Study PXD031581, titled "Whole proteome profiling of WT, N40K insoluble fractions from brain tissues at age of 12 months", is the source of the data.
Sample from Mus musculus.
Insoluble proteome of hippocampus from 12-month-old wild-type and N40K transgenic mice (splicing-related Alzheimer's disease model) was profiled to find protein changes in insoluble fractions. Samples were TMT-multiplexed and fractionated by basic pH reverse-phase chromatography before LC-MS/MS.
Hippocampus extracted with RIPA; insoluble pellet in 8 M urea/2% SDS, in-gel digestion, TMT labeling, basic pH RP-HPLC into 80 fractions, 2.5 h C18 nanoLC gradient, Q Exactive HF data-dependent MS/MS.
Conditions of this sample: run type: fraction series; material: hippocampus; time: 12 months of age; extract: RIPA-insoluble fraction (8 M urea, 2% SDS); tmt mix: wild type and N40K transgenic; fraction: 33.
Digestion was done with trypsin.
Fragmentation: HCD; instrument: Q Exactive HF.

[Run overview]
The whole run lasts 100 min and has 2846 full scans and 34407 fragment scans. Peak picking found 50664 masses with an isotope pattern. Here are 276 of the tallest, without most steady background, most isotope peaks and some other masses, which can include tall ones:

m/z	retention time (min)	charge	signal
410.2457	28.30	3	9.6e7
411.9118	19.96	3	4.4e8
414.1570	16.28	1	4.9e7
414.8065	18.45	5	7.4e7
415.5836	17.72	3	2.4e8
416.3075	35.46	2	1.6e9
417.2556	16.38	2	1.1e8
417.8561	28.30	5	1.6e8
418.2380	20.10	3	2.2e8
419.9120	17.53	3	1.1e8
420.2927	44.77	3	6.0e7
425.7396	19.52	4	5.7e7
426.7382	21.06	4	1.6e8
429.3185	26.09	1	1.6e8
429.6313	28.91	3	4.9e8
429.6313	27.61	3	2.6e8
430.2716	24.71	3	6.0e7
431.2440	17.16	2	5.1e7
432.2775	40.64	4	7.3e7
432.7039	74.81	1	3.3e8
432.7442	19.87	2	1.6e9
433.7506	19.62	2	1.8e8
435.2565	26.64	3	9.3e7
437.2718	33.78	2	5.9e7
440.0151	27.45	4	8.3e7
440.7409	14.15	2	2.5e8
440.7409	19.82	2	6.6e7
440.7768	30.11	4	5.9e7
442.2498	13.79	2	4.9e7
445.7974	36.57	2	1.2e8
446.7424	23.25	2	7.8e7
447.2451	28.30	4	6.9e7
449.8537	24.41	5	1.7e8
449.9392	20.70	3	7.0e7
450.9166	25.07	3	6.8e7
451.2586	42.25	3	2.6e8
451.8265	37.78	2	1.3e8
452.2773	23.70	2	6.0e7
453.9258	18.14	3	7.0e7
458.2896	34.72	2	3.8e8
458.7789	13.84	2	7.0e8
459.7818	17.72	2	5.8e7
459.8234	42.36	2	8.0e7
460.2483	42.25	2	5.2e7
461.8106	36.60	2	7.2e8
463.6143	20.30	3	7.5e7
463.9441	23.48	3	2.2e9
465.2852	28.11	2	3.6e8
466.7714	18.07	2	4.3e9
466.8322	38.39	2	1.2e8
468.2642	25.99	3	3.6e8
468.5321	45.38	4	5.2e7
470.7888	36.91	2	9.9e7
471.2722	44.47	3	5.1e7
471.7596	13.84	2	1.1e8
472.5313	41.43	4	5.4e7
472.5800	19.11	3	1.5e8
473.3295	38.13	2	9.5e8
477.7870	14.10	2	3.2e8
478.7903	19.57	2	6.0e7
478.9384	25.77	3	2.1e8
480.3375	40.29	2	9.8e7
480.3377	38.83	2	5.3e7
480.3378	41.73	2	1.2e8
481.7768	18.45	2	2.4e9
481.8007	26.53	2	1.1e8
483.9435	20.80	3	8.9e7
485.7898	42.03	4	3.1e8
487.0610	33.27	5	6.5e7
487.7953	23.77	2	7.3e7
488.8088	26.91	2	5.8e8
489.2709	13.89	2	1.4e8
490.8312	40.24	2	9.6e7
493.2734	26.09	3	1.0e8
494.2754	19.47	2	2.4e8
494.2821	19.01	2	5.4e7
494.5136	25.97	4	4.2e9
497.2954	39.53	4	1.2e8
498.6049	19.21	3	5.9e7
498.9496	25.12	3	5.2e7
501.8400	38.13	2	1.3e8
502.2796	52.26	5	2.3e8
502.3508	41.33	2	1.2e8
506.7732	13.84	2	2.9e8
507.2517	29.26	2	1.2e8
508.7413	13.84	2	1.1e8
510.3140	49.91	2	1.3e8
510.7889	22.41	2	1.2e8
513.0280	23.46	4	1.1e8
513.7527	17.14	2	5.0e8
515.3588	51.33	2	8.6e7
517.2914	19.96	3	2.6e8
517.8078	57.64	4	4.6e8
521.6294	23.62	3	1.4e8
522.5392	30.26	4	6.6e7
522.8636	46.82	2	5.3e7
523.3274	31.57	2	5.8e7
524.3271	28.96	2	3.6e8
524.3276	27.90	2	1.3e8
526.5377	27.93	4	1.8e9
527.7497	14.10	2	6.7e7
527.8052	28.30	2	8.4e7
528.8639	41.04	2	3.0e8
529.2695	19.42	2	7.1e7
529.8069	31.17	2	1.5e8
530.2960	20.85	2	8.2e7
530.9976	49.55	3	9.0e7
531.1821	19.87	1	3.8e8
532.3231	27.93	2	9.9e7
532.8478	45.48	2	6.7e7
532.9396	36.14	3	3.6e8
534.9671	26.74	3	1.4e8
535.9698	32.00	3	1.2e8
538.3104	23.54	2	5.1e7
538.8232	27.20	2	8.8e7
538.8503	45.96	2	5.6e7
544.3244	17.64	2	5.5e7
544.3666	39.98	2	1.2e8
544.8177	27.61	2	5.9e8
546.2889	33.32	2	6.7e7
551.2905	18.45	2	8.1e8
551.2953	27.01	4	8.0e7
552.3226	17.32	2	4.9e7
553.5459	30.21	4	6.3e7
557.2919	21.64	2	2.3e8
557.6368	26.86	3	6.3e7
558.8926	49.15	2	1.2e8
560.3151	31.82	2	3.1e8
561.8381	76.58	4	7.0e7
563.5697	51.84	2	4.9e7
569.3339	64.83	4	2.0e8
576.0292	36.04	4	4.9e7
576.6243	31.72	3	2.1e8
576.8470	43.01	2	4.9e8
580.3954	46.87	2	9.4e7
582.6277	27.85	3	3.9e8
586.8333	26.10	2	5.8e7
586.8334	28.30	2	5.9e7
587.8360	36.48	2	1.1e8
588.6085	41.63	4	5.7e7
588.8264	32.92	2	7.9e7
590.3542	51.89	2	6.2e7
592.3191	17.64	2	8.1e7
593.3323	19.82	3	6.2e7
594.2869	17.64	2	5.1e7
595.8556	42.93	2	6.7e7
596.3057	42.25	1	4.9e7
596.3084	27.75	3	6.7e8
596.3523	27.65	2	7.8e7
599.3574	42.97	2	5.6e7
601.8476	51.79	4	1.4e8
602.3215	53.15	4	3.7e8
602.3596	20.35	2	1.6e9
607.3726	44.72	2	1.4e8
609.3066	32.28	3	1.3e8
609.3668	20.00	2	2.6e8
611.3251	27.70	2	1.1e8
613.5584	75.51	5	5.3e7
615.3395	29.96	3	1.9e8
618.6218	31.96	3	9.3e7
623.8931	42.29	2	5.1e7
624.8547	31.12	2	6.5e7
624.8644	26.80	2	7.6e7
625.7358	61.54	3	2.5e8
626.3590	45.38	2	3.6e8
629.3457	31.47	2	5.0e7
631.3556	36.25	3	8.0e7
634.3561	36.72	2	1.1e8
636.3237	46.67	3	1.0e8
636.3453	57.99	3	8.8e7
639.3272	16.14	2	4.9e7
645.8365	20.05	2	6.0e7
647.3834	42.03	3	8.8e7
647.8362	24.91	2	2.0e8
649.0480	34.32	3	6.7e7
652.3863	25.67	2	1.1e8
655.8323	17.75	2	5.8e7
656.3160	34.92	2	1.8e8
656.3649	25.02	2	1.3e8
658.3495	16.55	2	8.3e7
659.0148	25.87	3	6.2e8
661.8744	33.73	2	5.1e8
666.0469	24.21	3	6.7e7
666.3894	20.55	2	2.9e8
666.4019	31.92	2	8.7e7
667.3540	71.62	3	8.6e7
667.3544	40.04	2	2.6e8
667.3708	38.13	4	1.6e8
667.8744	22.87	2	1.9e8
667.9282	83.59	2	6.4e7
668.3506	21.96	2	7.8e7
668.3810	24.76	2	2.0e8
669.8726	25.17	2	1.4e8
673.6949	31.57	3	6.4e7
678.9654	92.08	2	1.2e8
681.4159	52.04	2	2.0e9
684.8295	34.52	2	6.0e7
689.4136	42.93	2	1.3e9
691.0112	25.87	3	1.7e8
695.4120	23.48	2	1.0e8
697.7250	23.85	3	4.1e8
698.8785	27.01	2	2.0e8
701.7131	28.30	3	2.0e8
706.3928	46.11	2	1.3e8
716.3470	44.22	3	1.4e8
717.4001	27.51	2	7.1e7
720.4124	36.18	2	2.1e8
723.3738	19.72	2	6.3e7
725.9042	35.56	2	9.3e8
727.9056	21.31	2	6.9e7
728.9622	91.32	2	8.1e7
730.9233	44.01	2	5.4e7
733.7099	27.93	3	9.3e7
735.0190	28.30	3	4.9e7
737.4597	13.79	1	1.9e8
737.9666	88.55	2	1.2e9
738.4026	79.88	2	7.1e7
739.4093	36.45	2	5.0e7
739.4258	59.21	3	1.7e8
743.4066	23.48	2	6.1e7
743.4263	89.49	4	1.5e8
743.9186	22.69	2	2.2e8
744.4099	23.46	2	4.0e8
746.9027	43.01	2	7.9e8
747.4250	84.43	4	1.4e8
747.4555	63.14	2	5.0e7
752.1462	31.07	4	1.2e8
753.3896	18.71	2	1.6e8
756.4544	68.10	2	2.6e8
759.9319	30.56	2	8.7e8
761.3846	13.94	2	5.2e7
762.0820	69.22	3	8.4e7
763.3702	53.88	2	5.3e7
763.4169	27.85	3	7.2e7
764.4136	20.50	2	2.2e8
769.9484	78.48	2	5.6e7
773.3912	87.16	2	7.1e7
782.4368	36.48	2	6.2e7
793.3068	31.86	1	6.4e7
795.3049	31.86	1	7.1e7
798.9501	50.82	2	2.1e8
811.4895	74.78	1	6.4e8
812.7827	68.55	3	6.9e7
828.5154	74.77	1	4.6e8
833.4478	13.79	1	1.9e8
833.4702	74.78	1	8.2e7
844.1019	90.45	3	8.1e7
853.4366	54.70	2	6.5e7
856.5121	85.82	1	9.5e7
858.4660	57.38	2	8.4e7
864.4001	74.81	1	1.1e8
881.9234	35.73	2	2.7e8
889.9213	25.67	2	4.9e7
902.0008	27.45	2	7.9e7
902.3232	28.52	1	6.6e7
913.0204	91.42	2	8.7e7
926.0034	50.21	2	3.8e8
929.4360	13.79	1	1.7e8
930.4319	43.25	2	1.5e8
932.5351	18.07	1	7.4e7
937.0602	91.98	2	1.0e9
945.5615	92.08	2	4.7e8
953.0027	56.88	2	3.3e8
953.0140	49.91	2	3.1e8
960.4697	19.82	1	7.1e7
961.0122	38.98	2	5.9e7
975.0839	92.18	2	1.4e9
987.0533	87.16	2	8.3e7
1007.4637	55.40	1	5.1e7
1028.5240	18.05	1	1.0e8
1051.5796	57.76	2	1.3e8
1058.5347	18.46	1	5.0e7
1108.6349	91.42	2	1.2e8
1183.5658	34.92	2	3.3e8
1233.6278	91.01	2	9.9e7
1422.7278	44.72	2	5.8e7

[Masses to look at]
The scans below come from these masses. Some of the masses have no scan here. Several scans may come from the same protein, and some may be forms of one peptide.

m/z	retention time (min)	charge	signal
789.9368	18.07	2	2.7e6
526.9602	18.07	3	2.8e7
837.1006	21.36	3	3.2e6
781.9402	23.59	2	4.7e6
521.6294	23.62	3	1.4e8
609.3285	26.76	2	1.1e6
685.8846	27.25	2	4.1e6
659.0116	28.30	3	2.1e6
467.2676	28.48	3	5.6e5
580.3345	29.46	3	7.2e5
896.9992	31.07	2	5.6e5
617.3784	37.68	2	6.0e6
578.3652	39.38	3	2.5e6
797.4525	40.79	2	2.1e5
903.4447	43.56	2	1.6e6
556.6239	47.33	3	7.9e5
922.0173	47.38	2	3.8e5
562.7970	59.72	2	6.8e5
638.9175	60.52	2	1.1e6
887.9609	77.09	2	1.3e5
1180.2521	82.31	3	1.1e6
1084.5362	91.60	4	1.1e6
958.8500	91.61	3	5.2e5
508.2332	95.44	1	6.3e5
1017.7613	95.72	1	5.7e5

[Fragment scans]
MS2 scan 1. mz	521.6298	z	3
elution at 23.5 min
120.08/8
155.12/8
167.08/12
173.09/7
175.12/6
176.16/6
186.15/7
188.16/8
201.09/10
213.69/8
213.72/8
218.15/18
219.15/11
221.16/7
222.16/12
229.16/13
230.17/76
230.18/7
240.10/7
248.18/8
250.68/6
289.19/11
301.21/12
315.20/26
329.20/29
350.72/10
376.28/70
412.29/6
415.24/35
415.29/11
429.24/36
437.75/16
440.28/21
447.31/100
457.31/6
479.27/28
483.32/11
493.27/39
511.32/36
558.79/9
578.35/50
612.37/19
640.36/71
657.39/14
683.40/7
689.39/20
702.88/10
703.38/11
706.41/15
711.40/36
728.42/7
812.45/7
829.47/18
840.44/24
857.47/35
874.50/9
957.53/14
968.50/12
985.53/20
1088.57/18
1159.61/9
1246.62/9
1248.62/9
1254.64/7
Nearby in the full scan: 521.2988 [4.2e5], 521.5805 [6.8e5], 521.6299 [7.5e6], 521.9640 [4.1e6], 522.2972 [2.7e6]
Peak annotations:
y1 +K[TMT6plex] 376.28
y2 +A 447.31
y3 +M 578.35
y4 +Q 706.41
b1 +[TMT6plex]-A 301.21
b2 +R 457.31
b2(2+) 229.16
b4 +AE 657.39
b4(2+) 329.20
b5 +A 728.42
b6 +E 857.47
b6(2+) 429.24
b7 +Q 985.53
b7(2+) 493.27
b8(2+) +M 558.79
y4-NH3 689.39
b2-NH3 440.28
b3-NH3 511.32
b4-NH3 640.36
b5-NH3 711.40
b6-NH3 840.44
b7-NH3 968.50
a6 829.47
a7 957.53
AE-CO internal 173.09
AE internal 201.09
intact tag 230.17
Leading candidate: [TMT6plex]-ARAEAEQMAK[TMT6plex] 99%

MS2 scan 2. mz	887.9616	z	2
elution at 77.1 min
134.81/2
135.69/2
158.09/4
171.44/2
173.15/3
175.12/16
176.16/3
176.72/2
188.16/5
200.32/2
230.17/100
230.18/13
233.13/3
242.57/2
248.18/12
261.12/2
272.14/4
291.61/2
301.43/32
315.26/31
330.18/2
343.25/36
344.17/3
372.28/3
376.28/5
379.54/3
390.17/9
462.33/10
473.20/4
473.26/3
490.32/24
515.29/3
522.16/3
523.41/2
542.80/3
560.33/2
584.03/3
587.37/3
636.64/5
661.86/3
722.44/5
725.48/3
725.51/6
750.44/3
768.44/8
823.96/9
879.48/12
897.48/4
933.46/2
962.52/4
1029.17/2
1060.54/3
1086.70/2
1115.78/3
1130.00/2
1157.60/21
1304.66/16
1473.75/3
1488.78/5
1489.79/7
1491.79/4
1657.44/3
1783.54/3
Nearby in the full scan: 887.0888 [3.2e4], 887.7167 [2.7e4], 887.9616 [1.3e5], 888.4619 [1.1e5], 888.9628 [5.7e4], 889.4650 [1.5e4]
Peak annotations:
y1 +R 175.12
b1 +[TMT6plex]-I 343.25
b2 +F 490.32
b3 +P 587.37
b4 +Y 750.44
b5 +E 879.48
y1-NH3 158.09
y2-NH3 272.14
b6-CH4SO 962.52
a1 315.26
a2 462.33
a4 722.44
PYE internal 390.17
intact tag 230.17
Leading candidate: [TMT6plex]-IFPYEM[Oxidation]LM[Oxidation]VTNR 99%

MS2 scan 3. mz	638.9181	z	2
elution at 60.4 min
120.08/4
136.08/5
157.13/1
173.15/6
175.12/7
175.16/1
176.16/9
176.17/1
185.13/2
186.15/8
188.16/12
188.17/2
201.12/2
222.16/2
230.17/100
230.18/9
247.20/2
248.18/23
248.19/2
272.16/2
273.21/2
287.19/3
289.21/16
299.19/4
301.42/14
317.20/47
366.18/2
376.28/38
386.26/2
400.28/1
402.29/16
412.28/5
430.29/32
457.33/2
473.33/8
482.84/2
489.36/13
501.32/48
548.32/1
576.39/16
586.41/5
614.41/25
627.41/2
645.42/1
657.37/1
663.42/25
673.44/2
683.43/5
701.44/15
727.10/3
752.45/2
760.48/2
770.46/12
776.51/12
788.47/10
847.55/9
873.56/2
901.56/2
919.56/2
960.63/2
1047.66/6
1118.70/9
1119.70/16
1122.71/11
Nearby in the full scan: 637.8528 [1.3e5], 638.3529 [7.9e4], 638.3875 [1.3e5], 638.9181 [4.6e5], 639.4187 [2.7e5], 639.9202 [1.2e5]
Peak annotations:
y1 +K[TMT6plex] 376.28
y2 +L 489.36
y3 +S 576.39
y4 +S 663.42
y5 +L 776.51
y6 +A 847.55
y7 +L 960.63
b1 +[TMT6plex]-S 317.20
b2 +L 430.29
b3 +A 501.32
b4 +L 614.41
b5 +S 701.44
b6 +S 788.47
b7 +L 901.56
y4-H2O 645.42
b2-H2O 412.28
b5-H2O 683.43
b6-H2O 770.46
a1 289.21
a2 402.29
a3 473.33
a4 586.41
a5 673.44
a6 760.48
a7 873.56
LA-CO internal 157.13
LA internal 185.13
LS internal 201.12
ALS internal 272.16
intact tag 230.17
Leading candidate: [TMT6plex]-SLALSSLK[TMT6plex] 99%

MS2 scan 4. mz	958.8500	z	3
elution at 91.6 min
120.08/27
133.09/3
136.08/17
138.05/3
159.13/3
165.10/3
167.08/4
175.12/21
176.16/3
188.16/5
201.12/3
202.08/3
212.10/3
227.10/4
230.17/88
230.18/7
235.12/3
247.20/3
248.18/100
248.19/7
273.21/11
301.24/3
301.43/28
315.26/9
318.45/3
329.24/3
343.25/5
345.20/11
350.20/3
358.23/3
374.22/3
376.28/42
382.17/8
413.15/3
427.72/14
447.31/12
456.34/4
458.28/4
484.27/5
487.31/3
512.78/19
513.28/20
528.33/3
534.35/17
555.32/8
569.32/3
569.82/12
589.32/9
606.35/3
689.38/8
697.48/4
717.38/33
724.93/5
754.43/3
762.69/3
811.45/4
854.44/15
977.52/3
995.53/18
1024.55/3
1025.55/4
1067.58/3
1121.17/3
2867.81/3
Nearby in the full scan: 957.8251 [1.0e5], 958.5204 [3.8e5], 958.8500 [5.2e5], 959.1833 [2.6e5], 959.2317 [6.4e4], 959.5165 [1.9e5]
Peak annotations:
y1 +K[TMT6plex] 376.28
y2 +A 447.31
y3 +S 534.35
y5 +GY 754.43
y6 +G 811.45
y8 +PS 995.53
b1 +[TMT6plex]-D 345.20
b2 +I 458.28
b3 +M 589.32
b4 +Q 717.38
b5 +H 854.44
b5(2+) 427.72
b6(2+) +L 484.27
b7 +G 1024.55
b7(2+) 512.78
b8(2+) +L 569.32
y8-H2O 977.52
a4 689.38
SGG internal 202.08
imm Y 136.08
intact tag 230.17
b7(2+) iso1 513.28
b8(2+) iso1 569.82
b7 iso1 1025.55
Leading candidate: [TMT6plex]-DIMQHLGLILSNENAPSGGYSAK[TMT6plex] with an M+1 precursor 95%

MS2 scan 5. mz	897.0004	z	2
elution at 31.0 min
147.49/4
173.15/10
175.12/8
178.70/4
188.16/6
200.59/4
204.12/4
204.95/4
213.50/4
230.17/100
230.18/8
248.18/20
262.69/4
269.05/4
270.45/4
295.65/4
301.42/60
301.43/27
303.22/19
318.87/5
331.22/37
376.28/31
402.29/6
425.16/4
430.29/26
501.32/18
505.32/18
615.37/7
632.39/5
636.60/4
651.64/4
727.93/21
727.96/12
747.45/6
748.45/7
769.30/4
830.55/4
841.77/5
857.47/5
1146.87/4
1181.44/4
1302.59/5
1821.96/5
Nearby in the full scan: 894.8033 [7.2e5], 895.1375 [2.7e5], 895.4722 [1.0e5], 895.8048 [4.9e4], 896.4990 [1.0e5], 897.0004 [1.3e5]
Peak annotations:
y1 +K[TMT6plex] 376.28
y2 +E 505.32
y4 +LE 747.45
b1 +[TMT6plex]-T 331.22
b2 +V 430.29
b3 +A 501.32
b4 +N 615.37
b6 +QN 857.47
a1 303.22
a2 402.29
intact tag 230.17
y4 iso1 748.45
Leading candidate: [TMT6plex]-TVANQNSTLEEK[TMT6plex] with an M+1 precursor 99%

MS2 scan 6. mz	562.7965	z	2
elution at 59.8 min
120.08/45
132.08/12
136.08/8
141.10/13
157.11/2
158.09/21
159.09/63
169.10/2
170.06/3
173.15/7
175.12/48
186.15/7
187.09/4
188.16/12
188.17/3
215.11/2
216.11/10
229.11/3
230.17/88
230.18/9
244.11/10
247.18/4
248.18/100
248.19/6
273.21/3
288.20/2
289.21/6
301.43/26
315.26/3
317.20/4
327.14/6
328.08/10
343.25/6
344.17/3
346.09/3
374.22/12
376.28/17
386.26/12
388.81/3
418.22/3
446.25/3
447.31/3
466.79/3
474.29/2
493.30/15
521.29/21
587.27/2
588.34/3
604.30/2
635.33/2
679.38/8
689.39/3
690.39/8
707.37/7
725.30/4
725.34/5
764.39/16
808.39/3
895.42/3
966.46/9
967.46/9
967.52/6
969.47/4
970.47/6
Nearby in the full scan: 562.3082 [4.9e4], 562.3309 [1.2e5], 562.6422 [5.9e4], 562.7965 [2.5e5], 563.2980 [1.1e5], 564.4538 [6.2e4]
Peak annotations:
y1 +R 175.12
y3 +GW 418.22
y4 +W 604.30
y6 +GF 808.39
b1 +[TMT6plex]-S 317.20
b2 +G 374.22
b3 +F 521.29
b4 +W 707.37
b5 +G 764.39
y1-H2O 157.11
y1-NH3 158.09
y2-NH3 344.17
y4-NH3 587.27
a1 289.21
a3 493.30
a4 679.38
imm F 120.08
imm W 159.09
intact tag 230.17
Leading candidate: [TMT6plex]-SGFWGWR 99%

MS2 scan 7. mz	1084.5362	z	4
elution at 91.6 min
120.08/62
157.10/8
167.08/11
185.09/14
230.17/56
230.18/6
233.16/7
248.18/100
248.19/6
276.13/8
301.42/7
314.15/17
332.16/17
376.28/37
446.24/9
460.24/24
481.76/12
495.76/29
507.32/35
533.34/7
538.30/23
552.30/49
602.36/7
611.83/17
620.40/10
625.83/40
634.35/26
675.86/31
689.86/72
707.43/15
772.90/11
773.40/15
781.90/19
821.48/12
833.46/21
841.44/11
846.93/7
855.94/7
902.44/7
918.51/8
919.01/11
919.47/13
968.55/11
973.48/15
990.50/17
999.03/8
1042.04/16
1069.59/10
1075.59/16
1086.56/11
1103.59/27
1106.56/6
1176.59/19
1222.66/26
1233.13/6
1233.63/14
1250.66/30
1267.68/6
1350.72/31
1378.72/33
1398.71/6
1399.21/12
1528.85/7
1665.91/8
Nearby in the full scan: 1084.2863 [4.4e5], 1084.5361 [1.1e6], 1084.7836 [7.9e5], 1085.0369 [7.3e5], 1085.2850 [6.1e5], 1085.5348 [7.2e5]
Peak annotations:
b8 990.50
b8(2+) 495.76
b9 +I 1103.59
b9(2+) 552.30
b10 +F 1250.66
b10(2+) 625.83
y13-H2O(2+) 773.40
b8-NH3 973.48
b9-NH3 1086.56
b10-NH3 1233.63
a9 1075.59
a10 1222.66
AGF internal 276.13
imm F 120.08
Leading candidate: FSYPERPIIFLSGC[Carbamidomethyl]YFM[Oxidation]VAVAHVAGFLLEDRAVC[Carbamidomethyl]VER 55%; alternatively none of these 45%

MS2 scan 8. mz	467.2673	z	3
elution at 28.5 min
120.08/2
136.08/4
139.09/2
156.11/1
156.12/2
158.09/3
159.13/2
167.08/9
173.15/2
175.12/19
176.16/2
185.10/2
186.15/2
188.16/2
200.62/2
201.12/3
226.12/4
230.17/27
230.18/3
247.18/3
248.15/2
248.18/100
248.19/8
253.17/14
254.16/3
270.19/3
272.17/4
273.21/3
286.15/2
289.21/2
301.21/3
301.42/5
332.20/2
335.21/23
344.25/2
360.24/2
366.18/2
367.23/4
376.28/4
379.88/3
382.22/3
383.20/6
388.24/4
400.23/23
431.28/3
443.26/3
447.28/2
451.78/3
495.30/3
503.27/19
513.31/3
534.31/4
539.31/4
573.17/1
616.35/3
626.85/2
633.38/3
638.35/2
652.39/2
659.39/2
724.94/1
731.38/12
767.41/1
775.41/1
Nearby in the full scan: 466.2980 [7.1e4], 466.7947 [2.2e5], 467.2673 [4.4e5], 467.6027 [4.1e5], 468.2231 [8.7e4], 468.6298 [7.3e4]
Peak annotations:
y1 +R 175.12
y3 +PQ 400.23
y3(2+) 200.62
y5(2+) +IR 335.21
b1 +[TMT6plex]-A 301.21
b2 +S 388.24
b3 +D 503.27
b4 +L 616.35
b5 +D 731.38
y1-NH3 158.09
y2-NH3 286.15
y3-H2O 382.22
y3-NH3 383.20
y4-NH3 539.31
y5-NH3 652.39
y6-NH3 767.41
a1 273.21
a2 360.24
IRPQ internal 495.30
intact tag 230.17
Leading candidate: [TMT6plex]-ASDLDIRPQR 99%

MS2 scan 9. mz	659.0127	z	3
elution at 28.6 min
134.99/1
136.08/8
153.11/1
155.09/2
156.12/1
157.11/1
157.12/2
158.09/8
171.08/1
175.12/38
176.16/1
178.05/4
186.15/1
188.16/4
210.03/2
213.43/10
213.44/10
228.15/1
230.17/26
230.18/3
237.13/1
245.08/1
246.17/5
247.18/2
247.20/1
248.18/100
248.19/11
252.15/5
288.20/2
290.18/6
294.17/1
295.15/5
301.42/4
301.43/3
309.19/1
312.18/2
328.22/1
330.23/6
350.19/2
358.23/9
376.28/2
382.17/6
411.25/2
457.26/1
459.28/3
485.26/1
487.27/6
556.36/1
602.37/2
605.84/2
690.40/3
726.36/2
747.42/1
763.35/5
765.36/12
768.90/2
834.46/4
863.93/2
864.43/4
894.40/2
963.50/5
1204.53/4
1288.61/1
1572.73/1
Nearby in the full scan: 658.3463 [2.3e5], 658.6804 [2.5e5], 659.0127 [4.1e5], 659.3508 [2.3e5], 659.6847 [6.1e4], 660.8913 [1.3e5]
Peak annotations: no ion series assigned
Leading candidate: unknown

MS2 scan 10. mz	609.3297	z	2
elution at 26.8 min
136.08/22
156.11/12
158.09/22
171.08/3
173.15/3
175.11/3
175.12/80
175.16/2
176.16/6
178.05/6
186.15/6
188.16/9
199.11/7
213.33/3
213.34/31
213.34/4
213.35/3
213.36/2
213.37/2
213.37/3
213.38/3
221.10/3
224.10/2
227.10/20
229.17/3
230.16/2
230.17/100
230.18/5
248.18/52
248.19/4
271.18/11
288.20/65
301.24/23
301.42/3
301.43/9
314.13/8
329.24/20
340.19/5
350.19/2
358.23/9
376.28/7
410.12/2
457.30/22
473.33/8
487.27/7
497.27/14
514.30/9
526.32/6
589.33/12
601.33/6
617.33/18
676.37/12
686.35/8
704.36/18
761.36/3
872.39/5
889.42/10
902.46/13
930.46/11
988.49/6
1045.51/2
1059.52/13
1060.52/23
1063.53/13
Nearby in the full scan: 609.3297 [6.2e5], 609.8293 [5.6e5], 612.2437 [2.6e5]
Peak annotations:
y1 +R 175.12
y2 +L 288.20
y4 +PE 514.30
y5 +S 601.33
y6 +C[Carbamidomethyl] 761.36
y7 +Q 889.42
b1 +[TMT6plex]-V 329.24
b2 +Q 457.30
b3 +C[Carbamidomethyl] 617.33
b4 +S 704.36
b6 +PE 930.46
y1-NH3 158.09
y2-NH3 271.18
y4-NH3 497.27
y7-NH3 872.39
b4-H2O 686.35
a1 301.24
a3 589.33
a4 676.37
a6 902.46
PE-CO internal 199.11
PE internal 227.10
SPE internal 314.13
PEL internal 340.19
intact tag 230.17
Leading candidate: [TMT6plex]-VQC[Carbamidomethyl]SPELR 99%

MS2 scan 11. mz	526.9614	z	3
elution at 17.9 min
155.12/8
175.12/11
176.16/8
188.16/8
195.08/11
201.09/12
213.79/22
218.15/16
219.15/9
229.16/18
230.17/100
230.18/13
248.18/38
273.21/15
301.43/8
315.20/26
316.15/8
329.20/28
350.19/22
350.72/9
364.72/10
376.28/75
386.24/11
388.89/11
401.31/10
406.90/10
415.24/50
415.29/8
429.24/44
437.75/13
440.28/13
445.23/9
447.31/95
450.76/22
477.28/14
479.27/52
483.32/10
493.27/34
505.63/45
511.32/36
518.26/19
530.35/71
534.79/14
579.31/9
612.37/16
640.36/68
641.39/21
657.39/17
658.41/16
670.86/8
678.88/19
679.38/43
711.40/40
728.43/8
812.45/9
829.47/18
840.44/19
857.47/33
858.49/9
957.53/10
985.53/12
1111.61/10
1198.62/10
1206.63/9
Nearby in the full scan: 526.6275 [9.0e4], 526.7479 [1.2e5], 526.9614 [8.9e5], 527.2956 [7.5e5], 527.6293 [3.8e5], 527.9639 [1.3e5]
Compared with scan 1, this peptide measures about 15.99 Da heavier. The peaks in common include that scan's b4(2+), b5, b6, b6(2+), b7, b7(2+), y1 and y2.
Peak annotations:
y1 +K[TMT6plex] 376.28
y2 +A 447.31
b2(2+) +[TMT6plex]-AR 229.16
b4 +AE 657.39
b4(2+) 329.20
b5 +A 728.43
b5(2+) 364.72
b6 +E 857.47
b6(2+) 429.24
b7 +Q 985.53
b7(2+) 493.27
y3-CH4SO 530.35
y4-CH4SO 658.41
y6-CH4SO 858.49
b2-NH3 440.28
b3-NH3 511.32
b4-NH3 640.36
b5-NH3 711.40
b6-NH3 840.44
a1 273.21
a6 829.47
a7 957.53
prec-CH4SO(3+) 505.63
intact tag 230.17
Leading candidate: [TMT6plex]-ARAEAEQM[Oxidation]AK[TMT6plex] 99%

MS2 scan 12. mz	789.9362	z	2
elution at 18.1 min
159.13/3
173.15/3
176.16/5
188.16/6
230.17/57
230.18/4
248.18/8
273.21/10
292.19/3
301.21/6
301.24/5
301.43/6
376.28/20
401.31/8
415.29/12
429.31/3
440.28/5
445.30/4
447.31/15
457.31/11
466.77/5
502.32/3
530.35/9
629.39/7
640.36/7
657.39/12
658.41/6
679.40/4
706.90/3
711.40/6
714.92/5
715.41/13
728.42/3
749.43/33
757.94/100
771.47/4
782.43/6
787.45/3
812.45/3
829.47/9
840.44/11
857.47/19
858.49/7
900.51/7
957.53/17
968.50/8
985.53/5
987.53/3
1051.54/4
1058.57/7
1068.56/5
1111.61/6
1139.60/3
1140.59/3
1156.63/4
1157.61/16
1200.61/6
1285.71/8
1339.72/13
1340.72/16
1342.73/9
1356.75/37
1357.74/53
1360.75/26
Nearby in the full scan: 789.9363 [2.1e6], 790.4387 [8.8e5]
The same neutral mass as scan 11, in a different charge state and at about the same time. Recurring here: that scan's b4, b5, b6, b7, y1 and y2.
Peak annotations:
y1 +K[TMT6plex] 376.28
y2 +A 447.31
y7 1051.54
b1 +[TMT6plex]-A 301.21
b2 +R 457.31
b4 +AE 657.39
b5 +A 728.42
b6 +E 857.47
b7 +Q 985.53
y3-CH4SO 530.35
y4-CH4SO 658.41
y5-CH4SO 787.45
y6-CH4SO 858.49
y7-CH4SO 987.53
y8-CH4SO 1058.57
b2-NH3 440.28
b4-NH3 640.36
b5-NH3 711.40
b6-NH3 840.44
b7-NH3 968.50
b8-CH4SO 1068.56
b9-CH4SO 1139.60
a1 273.21
a2 429.31
a4 629.39
a6 829.47
a7 957.53
prec-CH4SO(2+) 757.94
intact tag 230.17
Leading candidate: [TMT6plex]-ARAEAEQM[Oxidation]AK[TMT6plex] 99%

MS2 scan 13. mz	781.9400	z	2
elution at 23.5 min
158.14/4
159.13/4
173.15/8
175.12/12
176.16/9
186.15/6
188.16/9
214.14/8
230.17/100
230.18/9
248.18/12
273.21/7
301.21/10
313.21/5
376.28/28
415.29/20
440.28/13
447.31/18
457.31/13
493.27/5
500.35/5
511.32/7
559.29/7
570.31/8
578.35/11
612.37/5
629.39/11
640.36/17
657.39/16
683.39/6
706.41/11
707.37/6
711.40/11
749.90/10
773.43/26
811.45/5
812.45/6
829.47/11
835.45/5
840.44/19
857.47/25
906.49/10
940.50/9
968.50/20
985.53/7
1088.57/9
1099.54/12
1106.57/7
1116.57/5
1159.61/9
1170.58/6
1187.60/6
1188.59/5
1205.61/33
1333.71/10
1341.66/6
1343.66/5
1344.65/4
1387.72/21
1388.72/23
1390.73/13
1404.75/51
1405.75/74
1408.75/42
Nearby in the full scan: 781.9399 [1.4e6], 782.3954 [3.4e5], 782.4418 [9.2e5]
The same neutral mass as scan 1, in a different charge state and at about the same time. The peaks in common include scan 1's b4, b6, b7, b7(2+), y1, y2, y3 and y4.
Peak annotations:
y1 +K[TMT6plex] 376.28
y2 +A 447.31
y3 +M 578.35
y4 +Q 706.41
y5 +E 835.45
y6 +A 906.49
y8 +AE 1106.57
b1 +[TMT6plex]-A 301.21
b2 +R 457.31
b4 +AE 657.39
b6 +AE 857.47
b7 +Q 985.53
b7(2+) 493.27
b8 +M 1116.57
b9 +A 1187.60
b2-NH3 440.28
b3-NH3 511.32
b4-NH3 640.36
b5-NH3 711.40
b6-NH3 840.44
b7-NH3 968.50
b8-NH3 1099.54
b9-NH3 1170.58
a1 273.21
a3 500.35
a4 629.39
a6 829.47
a8 1088.57
a9 1159.61
prec-NH3(2+) 773.43
intact tag 230.17
Leading candidate: [TMT6plex]-ARAEAEQMAK[TMT6plex] 99%

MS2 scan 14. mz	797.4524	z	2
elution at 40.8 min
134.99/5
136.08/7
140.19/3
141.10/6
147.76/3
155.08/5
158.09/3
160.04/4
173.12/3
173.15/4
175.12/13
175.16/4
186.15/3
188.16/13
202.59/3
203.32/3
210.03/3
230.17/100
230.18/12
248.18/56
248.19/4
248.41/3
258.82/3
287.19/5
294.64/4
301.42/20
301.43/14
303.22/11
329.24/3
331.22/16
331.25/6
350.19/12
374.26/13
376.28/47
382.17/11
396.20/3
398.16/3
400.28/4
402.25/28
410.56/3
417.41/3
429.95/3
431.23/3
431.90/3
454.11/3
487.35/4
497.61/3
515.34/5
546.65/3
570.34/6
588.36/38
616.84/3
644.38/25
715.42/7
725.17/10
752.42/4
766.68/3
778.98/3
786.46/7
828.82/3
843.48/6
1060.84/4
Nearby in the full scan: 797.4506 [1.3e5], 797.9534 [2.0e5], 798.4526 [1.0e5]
Peak annotations:
y1 +K[TMT6plex] 376.28
y3 +PD 588.36
b1 +[TMT6plex]-T 331.22
b2 +A 402.25
b3 +I 515.34
b4 +Q[Deamidated] 644.38
b5 +A 715.42
b6 +A 786.46
b7 +G 843.48
y3-H2O 570.34
a1 303.22
a2 374.26
a3 487.35
imm Y 136.08
intact tag 230.17
Leading candidate: [TMT6plex]-TAIQ[Deamidated]AAGYPDK[TMT6plex] 99%

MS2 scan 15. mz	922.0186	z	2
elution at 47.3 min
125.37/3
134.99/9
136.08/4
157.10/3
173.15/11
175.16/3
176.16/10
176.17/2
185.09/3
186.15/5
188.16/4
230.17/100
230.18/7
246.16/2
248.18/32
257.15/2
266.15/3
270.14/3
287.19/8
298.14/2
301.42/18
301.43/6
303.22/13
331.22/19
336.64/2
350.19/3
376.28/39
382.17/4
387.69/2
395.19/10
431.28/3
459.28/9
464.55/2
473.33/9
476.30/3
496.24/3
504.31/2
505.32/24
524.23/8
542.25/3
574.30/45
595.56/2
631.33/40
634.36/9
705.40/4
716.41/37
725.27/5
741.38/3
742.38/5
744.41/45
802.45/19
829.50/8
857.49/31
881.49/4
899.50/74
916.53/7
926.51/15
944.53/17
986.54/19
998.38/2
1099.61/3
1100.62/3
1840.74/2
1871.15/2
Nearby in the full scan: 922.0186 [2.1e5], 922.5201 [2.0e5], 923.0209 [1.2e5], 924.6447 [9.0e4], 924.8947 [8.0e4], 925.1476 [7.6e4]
Peak annotations:
y1 +K[TMT6plex] 376.28
y2 +E 505.32
y3 +E 634.36
y4 +A 705.40
y5 +P 802.45
y6 +P 899.50
y7 +S 986.54
b1 +[TMT6plex]-T 331.22
b2 +Q 459.28
b3 +N[Deamidated] 574.30
b4 +G 631.33
b5 +L 744.41
b6 +L 857.49
b7 +S 944.53
y6-H2O 881.49
b7-H2O 926.51
a1 303.22
a2 431.28
a5 716.41
a6 829.50
a7 916.53
SP-CO internal 157.10
SP internal 185.09
PPA internal 266.15
PAE internal 298.14
PPAE internal 395.19
PPAEE internal 524.23
intact tag 230.17
Leading candidate: [TMT6plex]-TQN[Deamidated]GLLSPPAEEK[TMT6plex] 99%

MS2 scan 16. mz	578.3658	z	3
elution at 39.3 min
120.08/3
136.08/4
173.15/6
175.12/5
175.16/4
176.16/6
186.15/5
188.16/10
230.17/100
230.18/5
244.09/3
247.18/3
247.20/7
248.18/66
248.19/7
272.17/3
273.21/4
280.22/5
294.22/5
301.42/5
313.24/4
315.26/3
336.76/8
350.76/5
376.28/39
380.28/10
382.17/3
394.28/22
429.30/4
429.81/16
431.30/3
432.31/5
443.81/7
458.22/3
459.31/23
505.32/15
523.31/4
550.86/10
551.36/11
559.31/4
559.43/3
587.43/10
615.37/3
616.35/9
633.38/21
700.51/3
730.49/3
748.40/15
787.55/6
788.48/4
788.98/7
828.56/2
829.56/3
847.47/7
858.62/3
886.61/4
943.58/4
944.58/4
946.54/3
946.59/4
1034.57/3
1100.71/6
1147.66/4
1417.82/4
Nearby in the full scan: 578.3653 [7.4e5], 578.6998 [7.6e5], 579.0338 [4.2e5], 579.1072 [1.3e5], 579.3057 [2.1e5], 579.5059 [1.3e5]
Peak annotations:
y1 +K[TMT6plex] 376.28
y2 +E 505.32
y3 +Q 633.38
y4 +D 748.40
y5 +V 847.47
y6 +V 946.54
b1 +[TMT6plex]-K[TMT6plex] 587.43
b1(2+) 294.22
b2 +L 700.51
b2(2+) 350.76
b3 +S 787.55
b3(2+) 394.28
b4 +V 886.61
b4(2+) 443.81
b6 +VD 1100.71
b6(2+) 550.86
y3-H2O 615.37
y3-NH3 616.35
a1 559.43
a4 858.62
intact tag 230.17
b6(2+) iso1 551.36
Leading candidate: [TMT6plex]-K[TMT6plex]LSVVDQEK[TMT6plex] 99%

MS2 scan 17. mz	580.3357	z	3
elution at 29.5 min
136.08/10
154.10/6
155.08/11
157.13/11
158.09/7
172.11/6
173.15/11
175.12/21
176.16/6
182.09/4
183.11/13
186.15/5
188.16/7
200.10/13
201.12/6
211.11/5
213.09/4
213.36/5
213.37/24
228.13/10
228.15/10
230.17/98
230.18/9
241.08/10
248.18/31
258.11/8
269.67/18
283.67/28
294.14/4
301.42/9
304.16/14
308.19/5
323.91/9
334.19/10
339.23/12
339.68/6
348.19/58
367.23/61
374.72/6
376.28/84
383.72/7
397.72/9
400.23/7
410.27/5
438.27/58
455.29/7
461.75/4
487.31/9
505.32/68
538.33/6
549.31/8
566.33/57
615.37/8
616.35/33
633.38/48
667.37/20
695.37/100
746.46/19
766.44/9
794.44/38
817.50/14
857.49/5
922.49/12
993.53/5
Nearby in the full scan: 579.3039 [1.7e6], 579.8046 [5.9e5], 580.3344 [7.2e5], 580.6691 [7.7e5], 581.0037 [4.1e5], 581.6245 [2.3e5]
Peak annotations:
y1 +K[TMT6plex] 376.28
y2 +E 505.32
y3 +Q 633.38
y4 +L 746.46
y5 +A 817.50
b1 +[TMT6plex]-H 367.23
b2 +A 438.27
b3 +Q 566.33
b3(2+) 283.67
b4 +E 695.37
b4(2+) 348.19
b5 +V 794.44
b5(2+) 397.72
b6 +Q 922.49
b6(2+) 461.75
b7 +A 993.53
y2-H2O 487.31
y3-H2O 615.37
y3-NH3 616.35
y3-H2O(2+) 308.19
b4-NH3(2+) 339.68
a1 339.23
a2 410.27
a3 538.33
a4 667.37
a5 766.44
AQ-CO internal 172.11
AQ internal 200.10
VQ internal 228.13
QE internal 258.11
intact tag 230.17
Leading candidate: [TMT6plex]-HAQEVQALQEK[TMT6plex] 99%

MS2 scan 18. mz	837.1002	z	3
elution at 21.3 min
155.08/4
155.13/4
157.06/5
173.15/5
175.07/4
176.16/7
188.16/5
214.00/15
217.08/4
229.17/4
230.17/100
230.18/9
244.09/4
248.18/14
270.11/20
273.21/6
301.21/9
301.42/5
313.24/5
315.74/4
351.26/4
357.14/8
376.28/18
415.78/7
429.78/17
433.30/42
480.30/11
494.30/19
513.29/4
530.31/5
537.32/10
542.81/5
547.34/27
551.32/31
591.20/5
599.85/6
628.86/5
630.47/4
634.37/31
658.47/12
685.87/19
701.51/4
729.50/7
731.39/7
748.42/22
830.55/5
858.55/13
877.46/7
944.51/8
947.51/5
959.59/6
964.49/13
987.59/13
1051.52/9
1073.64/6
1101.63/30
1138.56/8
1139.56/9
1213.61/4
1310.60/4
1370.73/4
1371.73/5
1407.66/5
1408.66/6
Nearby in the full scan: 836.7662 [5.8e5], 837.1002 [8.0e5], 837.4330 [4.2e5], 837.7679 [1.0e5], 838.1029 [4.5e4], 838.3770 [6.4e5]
Peak annotations:
y1 +K[TMT6plex] 376.28
y2 +G 433.30
y3 +N 547.34
y4 +S 634.37
y5 +N 748.42
y6 +E 877.46
y7 +S 964.49
y8 +S 1051.52
y9 +S 1138.56
y11 +GD 1310.60
y12 +P 1407.66
b1 +[TMT6plex]-A 301.21
b2 +K[TMT6plex] 658.47
b3 +A 729.50
b4 +E 858.55
b4(2+) 429.78
b5 +E 987.59
b5(2+) 494.30
b6 +N 1101.63
b6(2+) 551.32
b7(2+) +P 599.85
b9 +GD 1370.73
b9(2+) 685.87
y3-NH3 530.31
y5-NH3 731.39
b6-NH3(2+) 542.81
a1 273.21
a2 630.47
a3 701.51
a4 830.55
a5 959.59
a6 1073.64
PG internal 155.08
SS-H2O internal 157.06
SS internal 175.07
SE internal 217.08
EN internal 244.09
PGD internal 270.11
PGDS internal 357.14
intact tag 230.17
y9 iso1 1139.56
b9 iso1 1371.73
y12 iso1 1408.66
Leading candidate: [TMT6plex]-AK[TMT6plex]AEENPGDSSSENSNGK[TMT6plex] with an M+1 precursor 99%

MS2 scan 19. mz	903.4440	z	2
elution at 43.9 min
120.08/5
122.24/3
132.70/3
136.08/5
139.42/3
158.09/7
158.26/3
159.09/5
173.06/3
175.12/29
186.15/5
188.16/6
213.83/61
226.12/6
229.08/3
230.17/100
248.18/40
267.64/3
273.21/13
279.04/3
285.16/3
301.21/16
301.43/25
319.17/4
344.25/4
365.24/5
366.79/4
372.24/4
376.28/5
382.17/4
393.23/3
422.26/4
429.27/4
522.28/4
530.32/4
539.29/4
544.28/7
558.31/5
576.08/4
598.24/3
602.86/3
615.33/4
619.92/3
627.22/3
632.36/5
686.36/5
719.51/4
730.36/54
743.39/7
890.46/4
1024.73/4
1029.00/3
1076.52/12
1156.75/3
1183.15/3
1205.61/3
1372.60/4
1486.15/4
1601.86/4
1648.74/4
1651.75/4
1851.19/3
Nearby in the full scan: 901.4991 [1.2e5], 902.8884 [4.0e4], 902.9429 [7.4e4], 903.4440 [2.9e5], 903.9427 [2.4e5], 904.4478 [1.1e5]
Peak annotations:
y1 +R 175.12
y3 +GS 319.17
y5 +PQ 544.28
y6 +W 730.36
b1 +[TMT6plex]-A 301.21
b2 +A 372.24
b3 +G 429.27
b4 +E 558.31
b5 +G 615.33
b6 +Q 743.39
b7 +F 890.46
b9 +AD 1076.52
y1-NH3 158.09
a1 273.21
a2 344.25
a4 530.32
imm F 120.08
imm W 159.09
intact tag 230.17
Leading candidate: [TMT6plex]-AAGEGQFADWPQGSR 99%

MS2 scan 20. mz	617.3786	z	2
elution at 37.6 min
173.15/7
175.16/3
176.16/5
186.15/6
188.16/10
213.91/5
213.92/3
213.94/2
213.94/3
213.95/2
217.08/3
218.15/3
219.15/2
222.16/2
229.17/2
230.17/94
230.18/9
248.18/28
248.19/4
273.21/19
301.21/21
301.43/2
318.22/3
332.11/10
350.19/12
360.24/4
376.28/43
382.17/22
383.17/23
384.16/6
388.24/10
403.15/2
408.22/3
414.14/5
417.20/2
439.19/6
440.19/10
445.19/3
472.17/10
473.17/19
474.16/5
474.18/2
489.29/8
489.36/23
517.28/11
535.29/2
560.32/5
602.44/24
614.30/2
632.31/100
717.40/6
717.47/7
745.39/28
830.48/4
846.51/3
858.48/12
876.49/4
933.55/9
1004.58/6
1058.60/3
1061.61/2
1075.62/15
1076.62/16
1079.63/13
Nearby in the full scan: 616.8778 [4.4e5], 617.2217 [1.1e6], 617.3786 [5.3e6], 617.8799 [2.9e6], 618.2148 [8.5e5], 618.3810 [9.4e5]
Peak annotations:
y1 +K[TMT6plex] 376.28
y2 +I 489.36
y3 +I 602.44
y4 +D 717.47
y5 +E 846.51
y6 +S 933.55
b1 +[TMT6plex]-A 301.21
b2 +S 388.24
b3 +E 517.28
b4 +D 632.31
b5 +I 745.39
b6 +I 858.48
b4-H2O 614.30
a1 273.21
a2 360.24
a3 489.29
a5 717.40
a6 830.48
SE internal 217.08
SED internal 332.11
SEDI internal 445.19
intact tag 230.17
Leading candidate: [TMT6plex]-ASEDIIK[TMT6plex] 65%; alternatively [TMT6plex]-ASEDLLK[TMT6plex] 35%
Mass alone cannot separate the I and L versions.

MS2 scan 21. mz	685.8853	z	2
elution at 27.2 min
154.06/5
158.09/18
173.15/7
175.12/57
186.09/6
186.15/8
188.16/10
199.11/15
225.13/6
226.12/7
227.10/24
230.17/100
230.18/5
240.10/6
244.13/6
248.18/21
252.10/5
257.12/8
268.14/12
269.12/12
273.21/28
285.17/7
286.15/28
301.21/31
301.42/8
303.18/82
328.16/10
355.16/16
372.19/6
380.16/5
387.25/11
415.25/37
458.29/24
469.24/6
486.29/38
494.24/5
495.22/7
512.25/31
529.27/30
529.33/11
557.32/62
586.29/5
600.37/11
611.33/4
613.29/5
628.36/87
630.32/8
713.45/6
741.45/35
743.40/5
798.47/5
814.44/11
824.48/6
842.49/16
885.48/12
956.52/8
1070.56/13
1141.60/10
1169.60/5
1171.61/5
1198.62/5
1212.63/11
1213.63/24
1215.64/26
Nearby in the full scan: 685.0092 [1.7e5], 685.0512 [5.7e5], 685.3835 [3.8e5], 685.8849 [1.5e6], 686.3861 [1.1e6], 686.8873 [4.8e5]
Peak annotations:
y1 +R 175.12
y2 +Q 303.18
y4 +PE 529.27
y5 +T 630.32
y6 +L 743.40
y7 +A 814.44
y8 +A 885.48
y9 +A 956.52
y10 +N 1070.56
b1 +[TMT6plex]-A 301.21
b2 +N 415.25
b3 +A 486.29
b4 +A 557.32
b5 +A 628.36
b6 +L 741.45
b7 +T 842.49
y1-NH3 158.09
y2-H2O 285.17
y2-NH3 286.15
y4-NH3 512.25
y5-NH3 613.29
b5-NH3 611.33
b7-H2O 824.48
a1 273.21
a2 387.25
a3 458.29
a4 529.33
a5 600.37
a6 713.45
NA internal 186.09
TP internal 199.11
PE internal 227.10
NAA internal 257.12
NAAA internal 328.16
PEQ internal 355.16
intact tag 230.17
Leading candidate: [TMT6plex]-ANAAALTPEQR 99%

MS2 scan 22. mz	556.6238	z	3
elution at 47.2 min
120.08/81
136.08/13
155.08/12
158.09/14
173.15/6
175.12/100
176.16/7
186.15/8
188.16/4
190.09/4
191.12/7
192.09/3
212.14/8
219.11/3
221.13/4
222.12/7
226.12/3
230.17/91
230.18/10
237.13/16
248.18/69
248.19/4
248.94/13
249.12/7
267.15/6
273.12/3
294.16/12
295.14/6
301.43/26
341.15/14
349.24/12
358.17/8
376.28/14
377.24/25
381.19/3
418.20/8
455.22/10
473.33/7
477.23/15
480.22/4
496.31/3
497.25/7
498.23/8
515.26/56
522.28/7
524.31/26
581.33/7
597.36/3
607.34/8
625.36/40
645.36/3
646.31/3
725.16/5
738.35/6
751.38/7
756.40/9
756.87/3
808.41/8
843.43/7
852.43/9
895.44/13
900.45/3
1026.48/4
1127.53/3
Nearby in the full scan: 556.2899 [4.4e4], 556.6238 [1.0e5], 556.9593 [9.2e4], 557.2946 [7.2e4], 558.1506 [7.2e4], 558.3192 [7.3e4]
Peak annotations:
y1 +R 175.12
y4 +GAD 418.20
y5 +P 515.26
y12(2+) 646.31
b1 +[TMT6plex]-F 377.24
b2 +F 524.31
b3 +T 625.36
b4 +M 756.40
b5 +S 843.43
b6 +G 900.45
y1-NH3 158.09
y2-NH3 273.12
y5-H2O 497.25
y5-NH3 498.23
y7-NH3 751.38
y8-NH3 808.41
y9-NH3 895.44
y10-NH3 1026.48
y11-NH3 1127.53
b3-H2O 607.34
a1 349.24
a2 496.31
a3 597.36
GP internal 155.08
FT-CO internal 221.13
PGA internal 226.12
FT internal 249.12
PGAD internal 341.15
imm F 120.08
intact tag 230.17
Leading candidate: [TMT6plex]-FFTMSGPRPGADR 99%

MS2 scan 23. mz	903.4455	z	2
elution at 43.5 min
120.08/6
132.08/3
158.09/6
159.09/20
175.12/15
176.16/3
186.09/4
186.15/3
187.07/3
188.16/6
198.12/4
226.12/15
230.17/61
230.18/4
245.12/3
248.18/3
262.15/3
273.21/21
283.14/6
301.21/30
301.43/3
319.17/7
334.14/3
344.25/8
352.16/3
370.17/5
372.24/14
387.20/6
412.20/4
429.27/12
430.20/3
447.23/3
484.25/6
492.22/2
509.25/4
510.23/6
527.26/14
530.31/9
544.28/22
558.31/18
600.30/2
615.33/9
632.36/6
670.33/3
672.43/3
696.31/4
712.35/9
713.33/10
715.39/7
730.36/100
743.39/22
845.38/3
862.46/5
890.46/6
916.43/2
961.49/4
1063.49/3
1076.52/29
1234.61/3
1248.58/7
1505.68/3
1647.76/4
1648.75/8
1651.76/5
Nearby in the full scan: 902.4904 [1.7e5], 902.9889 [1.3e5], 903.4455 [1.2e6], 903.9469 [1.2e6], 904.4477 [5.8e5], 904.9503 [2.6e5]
The same precursor as scan 19 and at about the same time. Shared peaks include scan 19's b5, b6, b7, b9, y1, y3, y5 and y6.
Peak annotations:
y1 +R 175.12
y2 +S 262.15
y3 +G 319.17
y4 +Q 447.23
y5 +P 544.28
y6 +W 730.36
y7 +D 845.38
y8 +A 916.43
y9 +F 1063.49
y11 +GQ 1248.58
y14 +AGE 1505.68
b1 +[TMT6plex]-A 301.21
b2 +A 372.24
b3 +G 429.27
b4 +E 558.31
b5 +G 615.33
b6 +Q 743.39
b7 +F 890.46
b8 +A 961.49
b9 +D 1076.52
y1-NH3 158.09
y2-NH3 245.12
y4-NH3 430.20
y5-NH3 527.26
y6-H2O 712.35
y6-NH3 713.33
a1 273.21
a2 344.25
a4 530.31
a6 715.39
a7 862.46
GQ internal 186.09
GE internal 187.07
PQ-CO internal 198.12
PQ internal 226.12
PQG internal 283.14
FAD internal 334.14
PQGS internal 370.17
WPQ internal 412.20
imm F 120.08
imm W 159.09
intact tag 230.17
Leading candidate: [TMT6plex]-AAGEGQFADWPQGSR 99%

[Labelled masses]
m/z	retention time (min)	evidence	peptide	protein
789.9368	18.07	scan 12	[TMT6plex]-ARAEAEQM[Oxidation]AK[TMT6plex]	Flot1
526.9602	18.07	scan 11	[TMT6plex]-ARAEAEQM[Oxidation]AK[TMT6plex]	Flot1
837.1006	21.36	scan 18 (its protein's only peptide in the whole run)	[TMT6plex]-AK[TMT6plex]AEENPGDSSSENSNGK[TMT6plex] with an M+1 precursor	Cpeb4 (rests on one peptide)
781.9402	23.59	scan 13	[TMT6plex]-ARAEAEQMAK[TMT6plex]	Flot1
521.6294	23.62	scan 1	[TMT6plex]-ARAEAEQMAK[TMT6plex]	Flot1
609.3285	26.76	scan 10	[TMT6plex]-VQC[Carbamidomethyl]SPELR	Fzd7 (or a close relative)
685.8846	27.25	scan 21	[TMT6plex]-ANAAALTPEQR	gag
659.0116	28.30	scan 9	not assigned	-
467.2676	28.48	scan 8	[TMT6plex]-ASDLDIRPQR	Myo9a
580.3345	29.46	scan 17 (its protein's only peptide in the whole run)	[TMT6plex]-HAQEVQALQEK[TMT6plex]	Dzip1l (rests on one peptide)
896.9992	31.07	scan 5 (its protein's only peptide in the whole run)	[TMT6plex]-TVANQNSTLEEK[TMT6plex] with an M+1 precursor	Dzip1l (rests on one peptide)
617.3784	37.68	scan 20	[TMT6plex]-ASEDIIK[TMT6plex] (I or L uncertain)	Ablim1 (or a close relative)
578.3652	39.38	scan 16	[TMT6plex]-K[TMT6plex]LSVVDQEK[TMT6plex]	Eno3
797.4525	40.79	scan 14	[TMT6plex]-TAIQ[Deamidated]AAGYPDK[TMT6plex]	Eno3
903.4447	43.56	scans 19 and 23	[TMT6plex]-AAGEGQFADWPQGSR	gag
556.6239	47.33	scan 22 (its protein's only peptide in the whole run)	[TMT6plex]-FFTMSGPRPGADR	Sarm1 (rests on one peptide)
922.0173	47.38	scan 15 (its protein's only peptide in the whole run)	[TMT6plex]-TQN[Deamidated]GLLSPPAEEK[TMT6plex]	Adcy9 (rests on one peptide)
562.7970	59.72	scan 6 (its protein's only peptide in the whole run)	[TMT6plex]-SGFWGWR	Ankrd13a (rests on one peptide)
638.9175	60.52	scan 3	[TMT6plex]-SLALSSLK[TMT6plex]	Myo9a
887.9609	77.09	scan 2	[TMT6plex]-IFPYEM[Oxidation]LM[Oxidation]VTNR	Ablim1
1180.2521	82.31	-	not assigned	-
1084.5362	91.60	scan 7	FSYPERPIIFLSGC[Carbamidomethyl]YFM[Oxidation]VAVAHVAGFLLEDRAVC[Carbamidomethyl]VER (uncertain)	Fzd7, if the peptide is right
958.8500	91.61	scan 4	[TMT6plex]-DIMQHLGLILSNENAPSGGYSAK[TMT6plex] with an M+1 precursor	gag
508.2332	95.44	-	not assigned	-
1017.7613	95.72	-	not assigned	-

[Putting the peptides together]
- Scans 2 and 20: 2 peptides of Actin-binding LIM protein 1 (Ablim1, Q8K4G5). These scans cover residues 624-630 and 798-809 of its 861 residues. 1 of the peptides could also come from a close relative.
- Scans 3 and 8: 2 peptides of Unconventional myosin-IXa (Myo9a, Q8C170). These scans cover residues 1749-1758 and 2392-2399 of its 2542 residues.
- Scans 4, 19, 21 and 23: 3 peptides of human endogenous retrovirus K endopeptidase (gag, Q61213). These scans cover residues 158-172, 302-312 and 764-786 of its 827 residues.
- Scans 5 and 17: 2 peptides of Cilium assembly protein DZIP1L (Dzip1l, Q499E4). These scans cover residues 279-290 and 318-328 of its 774 residues.
- Scans 14 and 16: 2 peptides of Beta-enolase (Eno3, P21550). These scans cover residues 81-89 and 229-239 of its 434 residues.